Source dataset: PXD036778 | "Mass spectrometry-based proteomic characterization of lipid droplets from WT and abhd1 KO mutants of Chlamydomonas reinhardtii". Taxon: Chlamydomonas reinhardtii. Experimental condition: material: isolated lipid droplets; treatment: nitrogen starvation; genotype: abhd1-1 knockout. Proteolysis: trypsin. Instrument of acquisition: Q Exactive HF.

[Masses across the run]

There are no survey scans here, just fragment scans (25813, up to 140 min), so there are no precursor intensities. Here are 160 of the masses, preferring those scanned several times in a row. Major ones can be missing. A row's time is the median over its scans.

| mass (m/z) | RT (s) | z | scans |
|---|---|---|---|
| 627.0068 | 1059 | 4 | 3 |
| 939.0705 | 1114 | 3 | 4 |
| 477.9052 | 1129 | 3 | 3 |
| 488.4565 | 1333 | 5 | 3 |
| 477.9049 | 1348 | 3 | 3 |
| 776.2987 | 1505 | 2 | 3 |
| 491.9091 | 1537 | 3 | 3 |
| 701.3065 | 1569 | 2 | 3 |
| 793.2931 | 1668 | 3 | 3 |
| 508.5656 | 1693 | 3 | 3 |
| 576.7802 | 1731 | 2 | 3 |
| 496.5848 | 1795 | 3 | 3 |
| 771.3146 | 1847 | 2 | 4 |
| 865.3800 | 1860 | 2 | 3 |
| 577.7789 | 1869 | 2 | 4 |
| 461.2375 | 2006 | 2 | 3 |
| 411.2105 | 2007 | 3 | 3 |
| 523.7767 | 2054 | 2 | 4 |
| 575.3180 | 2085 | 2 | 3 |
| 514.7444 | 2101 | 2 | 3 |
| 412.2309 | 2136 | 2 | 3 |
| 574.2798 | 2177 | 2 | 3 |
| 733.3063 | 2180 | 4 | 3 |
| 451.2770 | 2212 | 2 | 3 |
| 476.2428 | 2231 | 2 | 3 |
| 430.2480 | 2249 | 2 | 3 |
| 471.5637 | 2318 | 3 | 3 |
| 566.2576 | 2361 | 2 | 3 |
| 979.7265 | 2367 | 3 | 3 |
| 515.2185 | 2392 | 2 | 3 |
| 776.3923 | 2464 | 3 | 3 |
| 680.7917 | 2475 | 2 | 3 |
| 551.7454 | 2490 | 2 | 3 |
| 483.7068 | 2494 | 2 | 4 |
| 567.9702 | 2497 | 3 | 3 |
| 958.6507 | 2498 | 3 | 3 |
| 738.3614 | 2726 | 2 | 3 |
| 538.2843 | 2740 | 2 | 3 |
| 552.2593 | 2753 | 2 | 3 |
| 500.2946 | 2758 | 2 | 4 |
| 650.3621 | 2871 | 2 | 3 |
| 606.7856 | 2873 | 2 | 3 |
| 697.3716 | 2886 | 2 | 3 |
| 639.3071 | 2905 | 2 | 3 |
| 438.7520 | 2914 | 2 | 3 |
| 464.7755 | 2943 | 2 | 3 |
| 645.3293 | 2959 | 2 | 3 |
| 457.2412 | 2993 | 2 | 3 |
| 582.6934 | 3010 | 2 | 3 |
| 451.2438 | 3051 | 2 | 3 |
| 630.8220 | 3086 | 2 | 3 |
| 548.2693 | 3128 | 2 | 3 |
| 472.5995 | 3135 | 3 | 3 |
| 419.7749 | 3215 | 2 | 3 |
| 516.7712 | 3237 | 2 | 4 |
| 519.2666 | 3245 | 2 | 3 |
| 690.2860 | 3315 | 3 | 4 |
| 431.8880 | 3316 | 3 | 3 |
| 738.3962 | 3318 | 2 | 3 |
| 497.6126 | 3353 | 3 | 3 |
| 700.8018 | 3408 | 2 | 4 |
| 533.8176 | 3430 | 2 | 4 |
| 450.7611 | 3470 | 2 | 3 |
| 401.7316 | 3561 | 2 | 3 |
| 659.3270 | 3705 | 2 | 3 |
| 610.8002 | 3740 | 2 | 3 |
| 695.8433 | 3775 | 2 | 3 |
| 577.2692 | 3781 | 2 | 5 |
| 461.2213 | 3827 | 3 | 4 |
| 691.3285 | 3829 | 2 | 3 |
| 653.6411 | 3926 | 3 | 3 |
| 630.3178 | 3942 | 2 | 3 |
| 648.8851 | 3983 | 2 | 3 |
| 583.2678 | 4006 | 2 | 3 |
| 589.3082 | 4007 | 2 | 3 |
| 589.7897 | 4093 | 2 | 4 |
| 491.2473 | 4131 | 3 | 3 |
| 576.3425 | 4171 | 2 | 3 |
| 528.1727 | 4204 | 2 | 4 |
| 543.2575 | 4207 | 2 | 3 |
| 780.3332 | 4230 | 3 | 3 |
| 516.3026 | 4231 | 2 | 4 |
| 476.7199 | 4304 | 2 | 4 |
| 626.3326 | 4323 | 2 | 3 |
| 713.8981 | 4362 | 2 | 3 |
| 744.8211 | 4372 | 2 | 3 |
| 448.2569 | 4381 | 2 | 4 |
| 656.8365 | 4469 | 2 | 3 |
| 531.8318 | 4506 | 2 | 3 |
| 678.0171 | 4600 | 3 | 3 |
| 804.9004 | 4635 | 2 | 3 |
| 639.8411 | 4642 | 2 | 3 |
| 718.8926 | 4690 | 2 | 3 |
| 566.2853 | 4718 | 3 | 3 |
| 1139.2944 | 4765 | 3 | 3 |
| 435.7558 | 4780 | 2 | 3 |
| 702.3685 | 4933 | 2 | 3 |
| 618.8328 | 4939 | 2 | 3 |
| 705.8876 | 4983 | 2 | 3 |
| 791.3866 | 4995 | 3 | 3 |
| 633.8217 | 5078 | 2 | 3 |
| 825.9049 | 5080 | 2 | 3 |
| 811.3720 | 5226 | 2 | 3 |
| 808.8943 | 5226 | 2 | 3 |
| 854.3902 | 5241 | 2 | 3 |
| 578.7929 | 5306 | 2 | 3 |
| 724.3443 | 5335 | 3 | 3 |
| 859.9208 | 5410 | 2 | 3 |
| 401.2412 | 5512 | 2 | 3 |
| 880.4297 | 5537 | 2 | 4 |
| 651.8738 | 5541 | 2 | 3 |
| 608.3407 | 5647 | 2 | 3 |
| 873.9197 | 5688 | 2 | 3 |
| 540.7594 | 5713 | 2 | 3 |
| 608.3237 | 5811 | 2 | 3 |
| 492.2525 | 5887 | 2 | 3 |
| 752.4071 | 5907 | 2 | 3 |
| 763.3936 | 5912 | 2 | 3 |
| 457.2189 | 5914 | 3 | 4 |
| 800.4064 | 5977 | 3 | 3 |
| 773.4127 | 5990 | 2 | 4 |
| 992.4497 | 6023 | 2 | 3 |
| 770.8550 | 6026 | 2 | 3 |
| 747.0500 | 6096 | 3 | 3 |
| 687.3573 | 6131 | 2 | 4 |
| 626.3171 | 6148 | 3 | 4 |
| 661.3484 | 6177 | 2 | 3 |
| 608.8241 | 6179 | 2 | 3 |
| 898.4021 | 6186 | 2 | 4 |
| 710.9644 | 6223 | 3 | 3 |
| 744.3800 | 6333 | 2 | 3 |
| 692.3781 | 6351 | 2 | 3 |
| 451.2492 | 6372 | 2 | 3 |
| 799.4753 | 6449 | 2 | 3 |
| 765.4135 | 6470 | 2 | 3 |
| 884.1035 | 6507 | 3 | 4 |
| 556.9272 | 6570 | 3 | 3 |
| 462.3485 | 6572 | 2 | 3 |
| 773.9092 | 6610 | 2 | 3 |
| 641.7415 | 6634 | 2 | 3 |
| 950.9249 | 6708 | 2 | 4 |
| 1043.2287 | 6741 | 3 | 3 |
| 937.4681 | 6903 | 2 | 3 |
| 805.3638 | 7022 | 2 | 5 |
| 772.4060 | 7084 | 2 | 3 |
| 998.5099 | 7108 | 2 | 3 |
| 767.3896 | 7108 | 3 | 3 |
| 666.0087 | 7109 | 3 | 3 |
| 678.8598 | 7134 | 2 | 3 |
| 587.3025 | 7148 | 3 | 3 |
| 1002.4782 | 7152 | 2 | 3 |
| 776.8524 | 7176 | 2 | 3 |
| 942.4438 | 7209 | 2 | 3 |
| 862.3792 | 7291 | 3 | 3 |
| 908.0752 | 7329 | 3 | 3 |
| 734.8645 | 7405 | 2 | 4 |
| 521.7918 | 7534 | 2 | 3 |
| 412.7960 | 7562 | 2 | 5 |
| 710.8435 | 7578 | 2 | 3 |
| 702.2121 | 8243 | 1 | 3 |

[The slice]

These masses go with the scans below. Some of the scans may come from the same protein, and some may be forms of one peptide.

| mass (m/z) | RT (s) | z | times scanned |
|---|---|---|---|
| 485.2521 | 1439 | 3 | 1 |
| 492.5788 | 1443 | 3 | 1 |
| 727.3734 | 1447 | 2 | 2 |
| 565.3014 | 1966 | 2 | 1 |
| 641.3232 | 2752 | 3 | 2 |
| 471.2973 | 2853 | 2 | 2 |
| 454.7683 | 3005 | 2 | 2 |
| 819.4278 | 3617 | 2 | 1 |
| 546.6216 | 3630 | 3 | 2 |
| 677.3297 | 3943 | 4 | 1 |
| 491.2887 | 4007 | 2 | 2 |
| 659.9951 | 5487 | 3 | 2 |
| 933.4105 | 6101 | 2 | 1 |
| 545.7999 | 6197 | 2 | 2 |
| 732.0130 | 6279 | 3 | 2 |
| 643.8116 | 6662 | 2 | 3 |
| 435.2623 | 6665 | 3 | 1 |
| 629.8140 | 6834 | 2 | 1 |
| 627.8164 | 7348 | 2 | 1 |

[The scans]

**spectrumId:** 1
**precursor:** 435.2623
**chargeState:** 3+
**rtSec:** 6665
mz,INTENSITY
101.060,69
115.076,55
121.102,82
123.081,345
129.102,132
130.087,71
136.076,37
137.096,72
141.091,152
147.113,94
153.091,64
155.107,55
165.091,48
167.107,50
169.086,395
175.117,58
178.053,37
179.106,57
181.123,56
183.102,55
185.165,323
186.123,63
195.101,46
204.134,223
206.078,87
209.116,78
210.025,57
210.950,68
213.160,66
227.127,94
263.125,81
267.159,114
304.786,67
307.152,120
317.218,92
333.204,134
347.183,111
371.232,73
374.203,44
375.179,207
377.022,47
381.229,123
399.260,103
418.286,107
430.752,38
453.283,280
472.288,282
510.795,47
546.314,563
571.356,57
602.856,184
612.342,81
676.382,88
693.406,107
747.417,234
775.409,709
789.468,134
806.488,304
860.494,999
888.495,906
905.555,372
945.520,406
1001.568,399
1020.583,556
Peptide: VLADVLRGYLGK (high)
Peak annotations: 147.11 (y1+), 204.13 (y2+), 317.22 (y3+), 693.41 (y6+), 806.49 (y7+), 905.56 (y8+), 453.28 (y8++), 1020.58 (y9+), 510.80 (y9++), 546.31 (y10++), 602.86 (y11++), 213.16 (b2+), 129.10 (y1-H2O+), 130.09 (y1-NH3+), 186.12 (y2-H2O+), 676.38 (y6-NH3+), 789.47 (y7-NH3+), 185.17 (a2+), 136.08 (immonium Y)

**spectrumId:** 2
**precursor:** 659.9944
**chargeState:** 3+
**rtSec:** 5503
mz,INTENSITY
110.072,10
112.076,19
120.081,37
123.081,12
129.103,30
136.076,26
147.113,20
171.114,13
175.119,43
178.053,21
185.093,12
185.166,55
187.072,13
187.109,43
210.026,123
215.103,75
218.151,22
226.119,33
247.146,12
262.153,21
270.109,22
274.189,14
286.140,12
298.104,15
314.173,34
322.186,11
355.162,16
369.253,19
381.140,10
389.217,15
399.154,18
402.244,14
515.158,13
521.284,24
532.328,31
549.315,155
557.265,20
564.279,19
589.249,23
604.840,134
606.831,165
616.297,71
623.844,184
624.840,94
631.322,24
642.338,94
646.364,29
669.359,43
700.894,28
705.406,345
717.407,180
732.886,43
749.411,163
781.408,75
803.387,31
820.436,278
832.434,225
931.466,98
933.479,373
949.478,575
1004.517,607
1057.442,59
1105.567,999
Peptide: EGETPQEFAGRVQAM(ox)IAK (fairly high)
Peak annotations: 147.11 (y1+), 218.15 (y2+), 732.89 (y13++), 781.41 (y14++), 187.07 (b2+), 129.10 (y1-H2O+), 749.41 (y14-CH4SO++), 298.10 (b3-H2O+), 399.15 (b4-H2O+), 120.08 (immonium F)
Likely co-fragmented peptide: DVVATDANPFLR (2+, m/z 659.34): 175.12 (y1+), 215.10 (b2+), 314.17 (b3+), 532.33 (y4+), 717.41 (y6+), 832.43 (y7+), 933.48 (y8+), 1004.52 (y9+)

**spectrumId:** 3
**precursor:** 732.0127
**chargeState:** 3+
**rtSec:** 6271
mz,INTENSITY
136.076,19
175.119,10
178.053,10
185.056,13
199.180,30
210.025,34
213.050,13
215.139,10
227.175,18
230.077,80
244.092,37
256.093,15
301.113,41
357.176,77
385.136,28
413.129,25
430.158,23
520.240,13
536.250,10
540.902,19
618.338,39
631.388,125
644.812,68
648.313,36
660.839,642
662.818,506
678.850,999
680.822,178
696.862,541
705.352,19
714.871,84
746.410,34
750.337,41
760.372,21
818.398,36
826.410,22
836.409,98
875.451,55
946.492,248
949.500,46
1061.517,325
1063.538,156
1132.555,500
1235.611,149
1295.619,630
Peptide: DNAEIDQLYADAEDQRLSK (high)
Peak annotations: 631.39 (y5+), 746.41 (y6+), 875.45 (y7+), 946.49 (y8+), 1061.52 (y9+), 1132.56 (y10+), 1295.62 (y11+), 648.31 (y11++), 826.41 (y14++), 230.08 (b2+), 301.11 (b3+), 430.16 (b4+), 760.37 (y13-NH3++), 213.05 (b2-NH3+), 413.13 (b4-NH3+), 357.18 (internal-IDQ), 520.24 (internal-DQLY), 136.08 (immonium Y)

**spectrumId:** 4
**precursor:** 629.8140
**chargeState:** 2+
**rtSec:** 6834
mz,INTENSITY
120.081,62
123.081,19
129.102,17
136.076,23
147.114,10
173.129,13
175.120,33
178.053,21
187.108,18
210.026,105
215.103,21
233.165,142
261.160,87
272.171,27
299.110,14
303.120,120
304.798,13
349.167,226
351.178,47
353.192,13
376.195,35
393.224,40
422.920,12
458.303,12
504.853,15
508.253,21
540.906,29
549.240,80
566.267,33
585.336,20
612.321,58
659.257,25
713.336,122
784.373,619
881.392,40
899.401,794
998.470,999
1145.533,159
Peptide: IFVDAFW(kyn)NSR (fairly high)
Peak annotations: 175.12 (y1+), 376.20 (y3+), 566.27 (y4+), 713.34 (y5+), 784.37 (y6+), 899.40 (y7+), 998.47 (y8+), 1145.53 (y9+), 261.16 (b2+), 549.24 (y4-NH3+), 881.39 (y7-H2O+), 233.17 (a2+), 187.11 (internal-VD-CO), 215.10 (internal-VD), 120.08 (immonium F)

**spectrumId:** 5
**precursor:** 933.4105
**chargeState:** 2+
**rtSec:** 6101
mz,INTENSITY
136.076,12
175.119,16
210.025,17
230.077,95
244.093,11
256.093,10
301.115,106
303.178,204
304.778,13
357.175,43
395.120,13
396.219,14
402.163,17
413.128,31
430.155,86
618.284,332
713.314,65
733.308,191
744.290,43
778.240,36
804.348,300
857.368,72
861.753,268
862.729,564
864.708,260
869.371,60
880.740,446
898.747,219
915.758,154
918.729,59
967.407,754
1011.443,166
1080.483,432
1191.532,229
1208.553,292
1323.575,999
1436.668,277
Against scan 3, the neutral mass is about 328.21 Da lighter. Recurring here: that scan's b2+, b3+ and b4+. Moved by the same mass: that scan's y5+ to 303.18 (y2+ here), y8+ to 618.28 (y5+ here), y9+ to 733.31 (y6+ here), y10+ to 804.35 (y7+ here), y11+ to 967.41 (y8+ here).
Peptide: DNAEIDQLYADAEDQR (high)
Peak annotations: 175.12 (y1+), 303.18 (y2+), 618.28 (y5+), 733.31 (y6+), 804.35 (y7+), 967.41 (y8+), 1080.48 (y9+), 1208.55 (y10+), 1323.58 (y11+), 1436.67 (y12+), 230.08 (b2+), 301.12 (b3+), 430.16 (b4+), 1191.53 (y10-NH3+), 413.13 (b4-NH3+), 402.16 (a4+), 244.09 (internal-DQ), 357.18 (internal-IDQ), 136.08 (immonium Y)

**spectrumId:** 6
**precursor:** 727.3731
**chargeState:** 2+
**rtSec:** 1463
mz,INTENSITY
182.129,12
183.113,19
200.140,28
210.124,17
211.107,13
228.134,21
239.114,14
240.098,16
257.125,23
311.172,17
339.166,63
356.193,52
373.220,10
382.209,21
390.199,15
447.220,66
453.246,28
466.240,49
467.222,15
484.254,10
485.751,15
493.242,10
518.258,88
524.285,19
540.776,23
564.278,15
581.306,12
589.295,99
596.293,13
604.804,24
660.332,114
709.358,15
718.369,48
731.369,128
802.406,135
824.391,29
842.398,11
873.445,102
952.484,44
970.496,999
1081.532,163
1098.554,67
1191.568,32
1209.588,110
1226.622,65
Peptide: QVQQPAAAAAAGGGEK (high)
Peak annotations: 390.20 (y4+), 447.22 (y5+), 518.26 (y6+), 589.30 (y7+), 660.33 (y8+), 731.37 (y9+), 802.41 (y10+), 873.45 (y11+), 970.50 (y12+), 485.75 (y12++), 1098.55 (y13+), 1226.62 (y14+), 228.13 (b2+), 356.19 (b3+), 484.25 (b4+), 581.31 (b5+), 952.48 (y12-H2O+), 1081.53 (y13-NH3+), 540.78 (y13-H2O++), 1209.59 (y14-NH3+), 604.80 (y14-H2O++), 210.12 (b2-H2O+), 211.11 (b2-NH3+), 339.17 (b3-NH3+), 466.24 (b4-H2O+), 467.22 (b4-NH3+), 564.28 (b5-NH3+), 200.14 (a2+), 718.37 (precursor-H2O++), 257.13 (internal-QQ), 311.17 (internal-PAAA), 382.21 (internal-PAAAA), 453.25 (internal-VQQP)

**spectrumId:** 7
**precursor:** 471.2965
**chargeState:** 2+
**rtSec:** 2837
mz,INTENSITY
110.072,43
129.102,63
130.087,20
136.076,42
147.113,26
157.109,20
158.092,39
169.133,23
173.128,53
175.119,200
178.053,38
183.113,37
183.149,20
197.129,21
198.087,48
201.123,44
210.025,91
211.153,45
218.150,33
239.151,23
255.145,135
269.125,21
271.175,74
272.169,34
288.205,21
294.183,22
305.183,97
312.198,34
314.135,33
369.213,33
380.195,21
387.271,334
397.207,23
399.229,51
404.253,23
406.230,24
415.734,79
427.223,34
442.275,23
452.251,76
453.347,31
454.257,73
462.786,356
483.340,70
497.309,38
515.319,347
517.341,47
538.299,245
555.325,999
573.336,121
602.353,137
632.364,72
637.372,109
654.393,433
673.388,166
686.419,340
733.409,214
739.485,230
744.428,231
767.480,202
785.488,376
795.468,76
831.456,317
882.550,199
Peptide: RVLADVLR (high)
Peak annotations: 175.12 (y1+), 288.21 (y2+), 387.27 (y3+), 573.34 (y5+), 686.42 (y6+), 785.49 (y7+), 555.33 (b5+), 654.39 (b6+), 767.48 (b7+), 157.11 (y1-H2O+), 158.09 (y1-NH3+), 271.18 (y2-NH3+), 239.15 (b2-NH3+), 538.30 (b5-NH3+), 637.37 (b6-NH3+), 739.49 (a7+), 462.79 (precursor-NH3++)

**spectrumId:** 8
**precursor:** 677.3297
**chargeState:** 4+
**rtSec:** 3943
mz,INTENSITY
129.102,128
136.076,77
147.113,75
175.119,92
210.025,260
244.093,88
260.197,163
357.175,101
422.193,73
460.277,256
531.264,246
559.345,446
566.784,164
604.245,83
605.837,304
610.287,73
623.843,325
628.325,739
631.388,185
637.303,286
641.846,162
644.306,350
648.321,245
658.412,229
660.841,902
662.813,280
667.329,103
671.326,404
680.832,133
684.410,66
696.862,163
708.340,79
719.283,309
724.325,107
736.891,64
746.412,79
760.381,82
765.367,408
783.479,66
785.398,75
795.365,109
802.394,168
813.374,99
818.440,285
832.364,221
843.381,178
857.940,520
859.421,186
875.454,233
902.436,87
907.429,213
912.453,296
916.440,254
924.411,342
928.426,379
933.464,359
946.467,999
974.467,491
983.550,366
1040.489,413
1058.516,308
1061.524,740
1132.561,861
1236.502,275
Against scan 3, the neutral mass is about 512.27 Da heavier. The peaks in common include that scan's y5+, y6+, y7+, y9+, y10+ and y11++. Shifted by that mass: that scan's b3+ to 813.37 (b8+ here).
Peptide: EGPTKDNAEIDQLYADAEDQRLSK (fairly high)
Peak annotations: 147.11 (y1+), 631.39 (y5+), 746.41 (y6+), 875.45 (y7+), 1061.52 (y9+), 531.26 (y9++), 1132.56 (y10+), 566.78 (y10++), 648.32 (y11++), 813.37 (b8+), 129.10 (y1-H2O+), 974.47 (y17-NH3++), 610.29 (b6-H2O+), 724.33 (b7-H2O+), 795.37 (b8-H2O+), 924.41 (b9-H2O+), 357.18 (internal-IDQ), 136.08 (immonium Y)
Likely co-fragmented peptide: MDNSRDLNM(ox)DC(cam)VVAEIK (3+, m/z 675.97): 260.20 (y2+), 460.28 (y4+), 559.35 (y5+), 658.41 (y6+), 818.44 (y7+), 832.36 (b7+)

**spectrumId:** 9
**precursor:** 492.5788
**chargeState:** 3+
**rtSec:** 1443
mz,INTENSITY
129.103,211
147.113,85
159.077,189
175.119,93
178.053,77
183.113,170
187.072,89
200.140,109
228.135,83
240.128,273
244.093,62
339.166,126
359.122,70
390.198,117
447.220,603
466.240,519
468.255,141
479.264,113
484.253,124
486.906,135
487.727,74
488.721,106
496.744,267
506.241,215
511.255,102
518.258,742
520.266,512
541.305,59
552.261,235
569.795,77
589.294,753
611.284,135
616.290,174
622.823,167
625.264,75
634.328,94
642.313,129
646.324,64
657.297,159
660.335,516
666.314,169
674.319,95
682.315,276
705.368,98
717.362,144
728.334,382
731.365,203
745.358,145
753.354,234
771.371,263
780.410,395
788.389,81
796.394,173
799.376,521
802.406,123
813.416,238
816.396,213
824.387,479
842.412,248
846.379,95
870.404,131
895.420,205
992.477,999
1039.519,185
Peptide: unidentified

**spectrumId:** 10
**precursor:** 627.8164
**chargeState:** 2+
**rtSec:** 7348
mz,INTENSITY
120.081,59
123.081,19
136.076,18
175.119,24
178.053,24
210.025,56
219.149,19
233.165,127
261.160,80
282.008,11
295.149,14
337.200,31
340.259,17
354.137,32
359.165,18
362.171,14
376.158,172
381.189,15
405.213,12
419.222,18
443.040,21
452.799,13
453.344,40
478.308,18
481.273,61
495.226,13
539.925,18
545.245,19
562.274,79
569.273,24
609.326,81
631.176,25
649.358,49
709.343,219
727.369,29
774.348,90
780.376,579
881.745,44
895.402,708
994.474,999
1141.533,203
Compared with scan 4, this peptide measures about 4.00 Da lighter. Shared peaks include scan 4's b2+ and y1+. Shifted by that mass: that scan's y4+ to 562.27, y5+ to 709.34, y6+ to 780.38, y7+ to 895.40, y8+ to 994.47.
Peptide: IFVDAFWNSR (high)
Peak annotations: 175.12 (y1+), 562.27 (y4+), 709.34 (y5+), 780.38 (y6+), 895.40 (y7+), 994.47 (y8+), 1141.53 (y9+), 261.16 (b2+), 359.17 (y3-NH3+), 545.25 (y4-NH3+), 233.17 (a2+), 362.17 (internal-FVD), 120.08 (immonium F)

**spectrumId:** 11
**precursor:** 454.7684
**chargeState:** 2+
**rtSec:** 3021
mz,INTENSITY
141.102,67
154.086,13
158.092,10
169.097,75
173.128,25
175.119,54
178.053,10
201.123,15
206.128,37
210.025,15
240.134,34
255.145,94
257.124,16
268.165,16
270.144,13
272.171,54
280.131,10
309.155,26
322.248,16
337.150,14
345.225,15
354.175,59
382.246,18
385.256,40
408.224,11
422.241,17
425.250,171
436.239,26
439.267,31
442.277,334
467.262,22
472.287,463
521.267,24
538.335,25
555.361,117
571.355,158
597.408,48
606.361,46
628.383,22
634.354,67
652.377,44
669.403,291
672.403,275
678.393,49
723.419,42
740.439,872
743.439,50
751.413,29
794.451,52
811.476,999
Peptide: PAANLPGLR (high)
Peak annotations: 175.12 (y1+), 345.23 (y3+), 442.28 (y4+), 555.36 (y5+), 669.40 (y6+), 740.44 (y7+), 811.48 (y8+), 169.10 (b2+), 240.13 (b3+), 354.18 (b4+), 467.26 (b5+), 158.09 (y1-NH3+), 425.25 (y4-NH3+), 538.34 (y5-NH3+), 652.38 (y6-NH3+), 723.42 (y7-NH3+), 794.45 (y8-NH3+), 337.15 (b4-NH3+), 141.10 (a2+), 439.27 (a5+), 257.12 (internal-AAN), 268.17 (internal-LPG)

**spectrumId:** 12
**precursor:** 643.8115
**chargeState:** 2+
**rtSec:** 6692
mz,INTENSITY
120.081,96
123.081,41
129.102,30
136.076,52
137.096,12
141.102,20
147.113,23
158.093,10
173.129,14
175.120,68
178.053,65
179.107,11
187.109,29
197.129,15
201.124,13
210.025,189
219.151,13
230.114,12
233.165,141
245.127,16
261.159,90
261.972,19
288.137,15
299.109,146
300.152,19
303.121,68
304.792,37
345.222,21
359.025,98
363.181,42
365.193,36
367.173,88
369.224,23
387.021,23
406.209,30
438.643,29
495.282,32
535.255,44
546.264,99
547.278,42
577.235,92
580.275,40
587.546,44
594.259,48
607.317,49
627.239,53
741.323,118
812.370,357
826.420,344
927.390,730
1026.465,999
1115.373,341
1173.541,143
Against scan 10, this peptide measures about 31.99 Da heavier. Shared peaks include that scan's b2+ and y1+. Moved by the same mass: scan 10's y4+ to 594.26, y5+ to 741.32, y6+ to 812.37, y7+ to 927.39, y8+ to 1026.47.
Peptide: IFVDAFW(diox)NSR (fairly high)
Peak annotations: 175.12 (y1+), 594.26 (y4+), 741.32 (y5+), 812.37 (y6+), 927.39 (y7+), 1026.47 (y8+), 1173.54 (y9+), 261.16 (b2+), 158.09 (y1-NH3+), 245.13 (y2-NH3+), 577.24 (y4-NH3+), 233.17 (a2+), 120.08 (immonium F)

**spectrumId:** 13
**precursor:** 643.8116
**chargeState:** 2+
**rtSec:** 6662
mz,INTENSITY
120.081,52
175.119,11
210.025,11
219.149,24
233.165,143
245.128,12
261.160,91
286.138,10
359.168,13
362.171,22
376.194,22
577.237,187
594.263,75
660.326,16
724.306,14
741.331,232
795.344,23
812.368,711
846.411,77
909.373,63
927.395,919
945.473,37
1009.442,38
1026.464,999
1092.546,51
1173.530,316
Same precursor as scan 12. The peaks in common include scan 12's b2+, y1+, y4+, y5+, y6+, y7+, y8+ and y9+.
Peptide: IFVDAFW(diox)NSR (fairly high)
Peak annotations: 175.12 (y1+), 376.19 (y3+), 594.26 (y4+), 741.33 (y5+), 812.37 (y6+), 927.40 (y7+), 1026.46 (y8+), 1173.53 (y9+), 261.16 (b2+), 359.17 (y3-NH3+), 577.24 (y4-NH3+), 724.31 (y5-NH3+), 795.34 (y6-NH3+), 1009.44 (y8-NH3+), 233.17 (a2+), 286.14 (internal-VDA), 362.17 (internal-FVD), 120.08 (immonium F)

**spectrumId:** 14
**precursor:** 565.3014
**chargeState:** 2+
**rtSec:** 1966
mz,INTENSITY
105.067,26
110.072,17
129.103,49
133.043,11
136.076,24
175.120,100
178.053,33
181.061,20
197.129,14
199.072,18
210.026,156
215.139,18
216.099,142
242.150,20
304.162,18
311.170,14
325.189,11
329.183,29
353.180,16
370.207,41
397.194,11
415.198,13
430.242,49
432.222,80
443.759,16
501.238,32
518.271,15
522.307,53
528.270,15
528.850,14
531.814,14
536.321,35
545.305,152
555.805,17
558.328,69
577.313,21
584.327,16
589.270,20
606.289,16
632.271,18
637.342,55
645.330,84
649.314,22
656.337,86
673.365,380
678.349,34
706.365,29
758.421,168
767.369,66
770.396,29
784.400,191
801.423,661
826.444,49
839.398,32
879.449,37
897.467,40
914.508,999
Peptide: SQLQQLQER (high)
Peak annotations: 175.12 (y1+), 304.16 (y2+), 432.22 (y3+), 545.31 (y4+), 673.37 (y5+), 801.42 (y6+), 914.51 (y7+), 216.10 (b2+), 329.18 (b3+), 826.44 (b7+), 415.20 (y3-NH3+), 656.34 (y5-NH3+), 784.40 (y6-NH3+), 199.07 (b2-NH3+), 311.17 (b3-H2O+), 242.15 (internal-QL), 370.21 (internal-QLQ)

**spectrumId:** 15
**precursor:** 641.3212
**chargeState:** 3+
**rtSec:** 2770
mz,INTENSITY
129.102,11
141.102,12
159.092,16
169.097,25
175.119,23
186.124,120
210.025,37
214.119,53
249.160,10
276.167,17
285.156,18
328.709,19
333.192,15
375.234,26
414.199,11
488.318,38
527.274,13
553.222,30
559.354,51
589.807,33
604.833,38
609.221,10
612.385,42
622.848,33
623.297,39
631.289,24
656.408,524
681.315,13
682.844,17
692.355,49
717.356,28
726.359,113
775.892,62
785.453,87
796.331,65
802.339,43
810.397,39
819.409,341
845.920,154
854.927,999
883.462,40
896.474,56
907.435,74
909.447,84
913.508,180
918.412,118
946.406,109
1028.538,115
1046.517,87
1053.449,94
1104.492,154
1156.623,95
Peptide: NVASVSADKDQEPALVTR plus a sodium ion in place of a proton (+21.982 Da), site not determined (fairly high)
Peak annotations: 175.12 (y1+), 276.17 (y2+), 375.23 (y3+), 488.32 (y4+), 559.35 (y5+), 656.41 (y6+), 328.71 (y6++), 785.45 (y7+), 913.51 (y8+), 1028.54 (y9+), 1156.62 (y10+), 682.84 (y12++), 726.36 (y13++), 775.89 (y14++), 819.41 (y15++), 854.93 (y16++), 214.12 (b2+), 285.16 (b3+), 717.36 (y13-H2O++), 810.40 (y15-H2O++), 845.92 (y16-H2O++), 186.12 (a2+), 141.10 (internal-PA-CO), 169.10 (internal-PA)

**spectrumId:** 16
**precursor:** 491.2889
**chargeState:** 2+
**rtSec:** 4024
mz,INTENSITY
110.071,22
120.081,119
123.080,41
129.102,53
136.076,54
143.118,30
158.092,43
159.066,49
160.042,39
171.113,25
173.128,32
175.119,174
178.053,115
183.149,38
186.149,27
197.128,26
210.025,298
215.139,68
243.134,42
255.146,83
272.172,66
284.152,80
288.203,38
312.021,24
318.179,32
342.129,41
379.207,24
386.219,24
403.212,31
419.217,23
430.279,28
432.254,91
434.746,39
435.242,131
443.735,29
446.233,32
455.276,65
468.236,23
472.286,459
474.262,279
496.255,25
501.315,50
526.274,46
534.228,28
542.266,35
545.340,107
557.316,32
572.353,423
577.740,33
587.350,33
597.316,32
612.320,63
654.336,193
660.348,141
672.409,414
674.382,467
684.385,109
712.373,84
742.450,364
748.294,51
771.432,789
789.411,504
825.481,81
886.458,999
Peptide: LPPSIGELR (high)
Peak annotations: 175.12 (y1+), 288.20 (y2+), 474.26 (y4+), 587.35 (y5+), 674.38 (y6+), 771.43 (y7+), 386.22 (y7++), 434.75 (y8++), 158.09 (y1-NH3+), 183.15 (a2+)

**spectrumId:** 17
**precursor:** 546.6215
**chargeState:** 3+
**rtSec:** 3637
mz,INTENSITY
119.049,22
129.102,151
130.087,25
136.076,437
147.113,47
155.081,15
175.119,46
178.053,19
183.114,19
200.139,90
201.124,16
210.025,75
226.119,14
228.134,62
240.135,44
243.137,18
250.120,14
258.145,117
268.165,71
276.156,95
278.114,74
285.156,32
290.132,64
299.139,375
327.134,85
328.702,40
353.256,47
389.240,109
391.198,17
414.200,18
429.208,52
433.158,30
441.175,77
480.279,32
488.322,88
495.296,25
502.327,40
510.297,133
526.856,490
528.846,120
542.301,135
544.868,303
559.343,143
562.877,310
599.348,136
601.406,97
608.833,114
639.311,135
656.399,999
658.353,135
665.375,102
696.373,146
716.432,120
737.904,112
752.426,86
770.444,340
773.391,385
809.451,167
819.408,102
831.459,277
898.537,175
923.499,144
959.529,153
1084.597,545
Peptide: YYNLGEKNPGLIEK (high)
Peak annotations: 147.11 (y1+), 276.16 (y2+), 389.24 (y3+), 502.33 (y4+), 559.34 (y5+), 656.40 (y6+), 328.70 (y6++), 770.44 (y7+), 898.54 (y8+), 1084.60 (y10+), 599.35 (y11++), 737.90 (y13++), 327.13 (b2+), 441.18 (b3+), 129.10 (y1-H2O+), 130.09 (y1-NH3+), 258.15 (y2-H2O+), 752.43 (y7-H2O+), 299.14 (a2+), 155.08 (internal-PG), 200.14 (internal-NL-CO), 228.13 (internal-NL), 250.12 (internal-YN-CO), 268.17 (internal-PGL), 278.11 (internal-YN), 285.16 (internal-NLG), 391.20 (internal-YNL), 414.20 (internal-NLGE), 429.21 (internal-GEKN), 510.30 (internal-PGLIE), 136.08 (immonium Y)
Likely co-fragmented peptide: LKLSSM(ox)KDDLTVLR (3+, m/z 545.64): 175.12 (y1+), 488.32 (y4+), 601.41 (y5+), 716.43 (y6+), 831.46 (y7+)

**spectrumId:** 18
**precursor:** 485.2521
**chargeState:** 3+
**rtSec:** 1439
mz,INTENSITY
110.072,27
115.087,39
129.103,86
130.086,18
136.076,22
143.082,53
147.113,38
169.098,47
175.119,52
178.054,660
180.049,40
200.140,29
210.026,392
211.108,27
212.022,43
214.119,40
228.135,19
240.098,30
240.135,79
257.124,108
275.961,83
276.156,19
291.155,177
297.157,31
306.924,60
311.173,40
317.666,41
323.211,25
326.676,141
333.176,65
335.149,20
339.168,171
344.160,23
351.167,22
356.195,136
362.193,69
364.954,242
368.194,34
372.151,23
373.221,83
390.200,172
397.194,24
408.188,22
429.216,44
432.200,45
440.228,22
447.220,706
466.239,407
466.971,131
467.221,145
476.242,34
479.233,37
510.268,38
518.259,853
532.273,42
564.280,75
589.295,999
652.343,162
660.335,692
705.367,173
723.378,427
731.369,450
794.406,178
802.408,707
Same neutral mass as scan 6, at another charge and at about the same time. Shared peaks include that scan's b3+, y4+, y5+, y6+, y7+, y8+, y9+ and y10+.
Peptide: QVQQPAAAAAAGGGEK (high)
Peak annotations: 147.11 (y1+), 276.16 (y2+), 333.18 (y3+), 390.20 (y4+), 447.22 (y5+), 518.26 (y6+), 589.30 (y7+), 660.34 (y8+), 731.37 (y9+), 802.41 (y10+), 228.14 (b2+), 356.20 (b3+), 652.34 (b6+), 723.38 (b7+), 129.10 (y1-H2O+), 130.09 (y1-NH3+), 211.11 (b2-NH3+), 339.17 (b3-NH3+), 466.24 (b4-H2O+), 467.22 (b4-NH3+), 564.28 (b5-NH3+), 705.37 (b7-H2O+), 200.14 (a2+), 115.09 (internal-AA-CO), 143.08 (internal-AA), 169.10 (internal-PA), 214.12 (internal-AAA), 240.14 (internal-PAA), 257.12 (internal-QQ), 297.16 (internal-QPA), 311.17 (internal-PAAA), 368.19 (internal-QPAA)

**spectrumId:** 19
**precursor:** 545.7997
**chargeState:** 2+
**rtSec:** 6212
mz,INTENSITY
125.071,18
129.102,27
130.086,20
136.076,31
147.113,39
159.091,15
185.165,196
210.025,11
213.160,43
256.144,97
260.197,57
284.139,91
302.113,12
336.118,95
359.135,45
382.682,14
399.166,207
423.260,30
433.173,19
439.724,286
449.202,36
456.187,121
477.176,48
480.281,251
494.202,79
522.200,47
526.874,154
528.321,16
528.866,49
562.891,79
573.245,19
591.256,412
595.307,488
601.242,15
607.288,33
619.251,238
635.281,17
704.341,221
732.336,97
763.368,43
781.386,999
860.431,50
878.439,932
Peptide: IVPWDGYLK (high)
Peak annotations: 147.11 (y1+), 260.20 (y2+), 423.26 (y3+), 480.28 (y4+), 595.31 (y5+), 781.39 (y6+), 878.44 (y7+), 439.72 (y7++), 213.16 (b2+), 129.10 (y1-H2O+), 130.09 (y1-NH3+), 382.68 (y6-NH3++), 860.43 (y7-H2O+), 185.17 (a2+), 256.14 (internal-PW-CO), 284.14 (internal-PW), 302.11 (internal-WD), 336.12 (internal-DGY), 359.14 (internal-WDG), 399.17 (internal-PWD), 449.20 (internal-DGYL), 456.19 (internal-PWDG), 522.20 (internal-WDGY), 619.25 (internal-PWDGY), 732.34 (internal-PWDGYL), 136.08 (immonium Y), 159.09 (immonium W)

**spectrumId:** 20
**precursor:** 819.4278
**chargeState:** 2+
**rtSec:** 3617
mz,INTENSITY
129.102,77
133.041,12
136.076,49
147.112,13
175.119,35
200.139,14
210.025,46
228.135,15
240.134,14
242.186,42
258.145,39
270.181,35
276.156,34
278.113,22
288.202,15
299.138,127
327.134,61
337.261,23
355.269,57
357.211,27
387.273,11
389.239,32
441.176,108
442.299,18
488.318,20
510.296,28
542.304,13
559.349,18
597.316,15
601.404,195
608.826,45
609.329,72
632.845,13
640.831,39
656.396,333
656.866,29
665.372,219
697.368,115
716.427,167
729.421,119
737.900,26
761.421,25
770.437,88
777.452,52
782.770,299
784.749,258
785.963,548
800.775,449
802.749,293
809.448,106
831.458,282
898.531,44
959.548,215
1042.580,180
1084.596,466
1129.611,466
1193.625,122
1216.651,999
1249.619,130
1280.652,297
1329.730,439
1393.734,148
Same neutral mass as scan 17, in a different charge state and at about the same time. Recurring here: scan 17's y2+, y3+, y5+, y6+, y7+, y8+, y10+ and y13++.
Peptide: YYNLGEKNPGLIEK (high)
Peak annotations: 147.11 (y1+), 276.16 (y2+), 389.24 (y3+), 559.35 (y5+), 656.40 (y6+), 770.44 (y7+), 898.53 (y8+), 1084.60 (y10+), 737.90 (y13++), 327.13 (b2+), 441.18 (b3+), 1249.62 (b11+), 129.10 (y1-H2O+), 258.15 (y2-H2O+), 299.14 (a2+), 136.08 (immonium Y)

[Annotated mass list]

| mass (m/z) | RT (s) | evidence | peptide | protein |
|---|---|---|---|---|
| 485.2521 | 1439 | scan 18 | QVQQPAAAAAAGGGEK | Glycerol-3-phosphate acyltransferase (H9CTH0) |
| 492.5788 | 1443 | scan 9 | no label | - |
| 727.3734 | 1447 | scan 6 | QVQQPAAAAAAGGGEK | Glycerol-3-phosphate acyltransferase (H9CTH0) |
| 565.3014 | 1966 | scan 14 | SQLQQLQER | Disease resistance R13L4/SHOC-2-like LRR domain-containing protein (A0A2K3DUZ3) |
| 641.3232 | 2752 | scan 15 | NVASVSADKDQEPALVTR with a sodium ion in place of a proton (+21.982 Da); the site is not settled | Glycerol-3-phosphate acyltransferase (H9CTH0) |
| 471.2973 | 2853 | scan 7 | RVLADVLR | Glycerol-3-phosphate acyltransferase (H9CTH0) |
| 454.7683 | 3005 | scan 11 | PAANLPGLR | Glycerol-3-phosphate acyltransferase (H9CTH0) |
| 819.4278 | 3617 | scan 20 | YYNLGEKNPGLIEK | Glycerol-3-phosphate acyltransferase (H9CTH0) |
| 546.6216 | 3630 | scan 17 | YYNLGEKNPGLIEK | Glycerol-3-phosphate acyltransferase (H9CTH0) |
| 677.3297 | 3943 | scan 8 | EGPTKDNAEIDQLYADAEDQRLSK | Glycerol-3-phosphate acyltransferase (H9CTH0) |
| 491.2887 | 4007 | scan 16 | LPPSIGELR | Disease resistance R13L4/SHOC-2-like LRR domain-containing protein (A0A2K3DUZ3) |
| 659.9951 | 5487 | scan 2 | EGETPQEFAGRVQAM(ox)IAK | Glycerol-3-phosphate acyltransferase (H9CTH0) |
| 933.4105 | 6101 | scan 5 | DNAEIDQLYADAEDQR | Glycerol-3-phosphate acyltransferase (H9CTH0) |
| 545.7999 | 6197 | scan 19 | IVPWDGYLK | Glycerol-3-phosphate acyltransferase (H9CTH0) |
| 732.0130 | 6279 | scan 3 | DNAEIDQLYADAEDQRLSK | Glycerol-3-phosphate acyltransferase (H9CTH0) |
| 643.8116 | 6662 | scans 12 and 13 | IFVDAFW(diox)NSR | Glycerol-3-phosphate acyltransferase (H9CTH0) |
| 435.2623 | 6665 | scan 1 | VLADVLRGYLGK | Glycerol-3-phosphate acyltransferase (H9CTH0) |
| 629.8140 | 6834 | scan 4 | IFVDAFW(kyn)NSR | Glycerol-3-phosphate acyltransferase (H9CTH0) |
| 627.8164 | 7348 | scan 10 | IFVDAFWNSR | Glycerol-3-phosphate acyltransferase (H9CTH0) |

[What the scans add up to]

- Scans 1, 2, 3, 4, 5, 6, 7, 8, 10, 11, 12, 13, 15, 17, 18, 19 and 20: 12 peptides of Glycerol-3-phosphate acyltransferase (CHLRE_06g273250v5, H9CTH0). These scans cover residues 21-71, 311-320, 351-368, 374-396 and 399-427 of its 456 residues.
- Scans 14 and 16: 2 peptides of Disease resistance R13L4/SHOC-2-like LRR domain-containing protein (CHLRE_04g231614v5, A0A2K3DUZ3). These scans cover residues 37-45 and 304-312 of its 568 residues.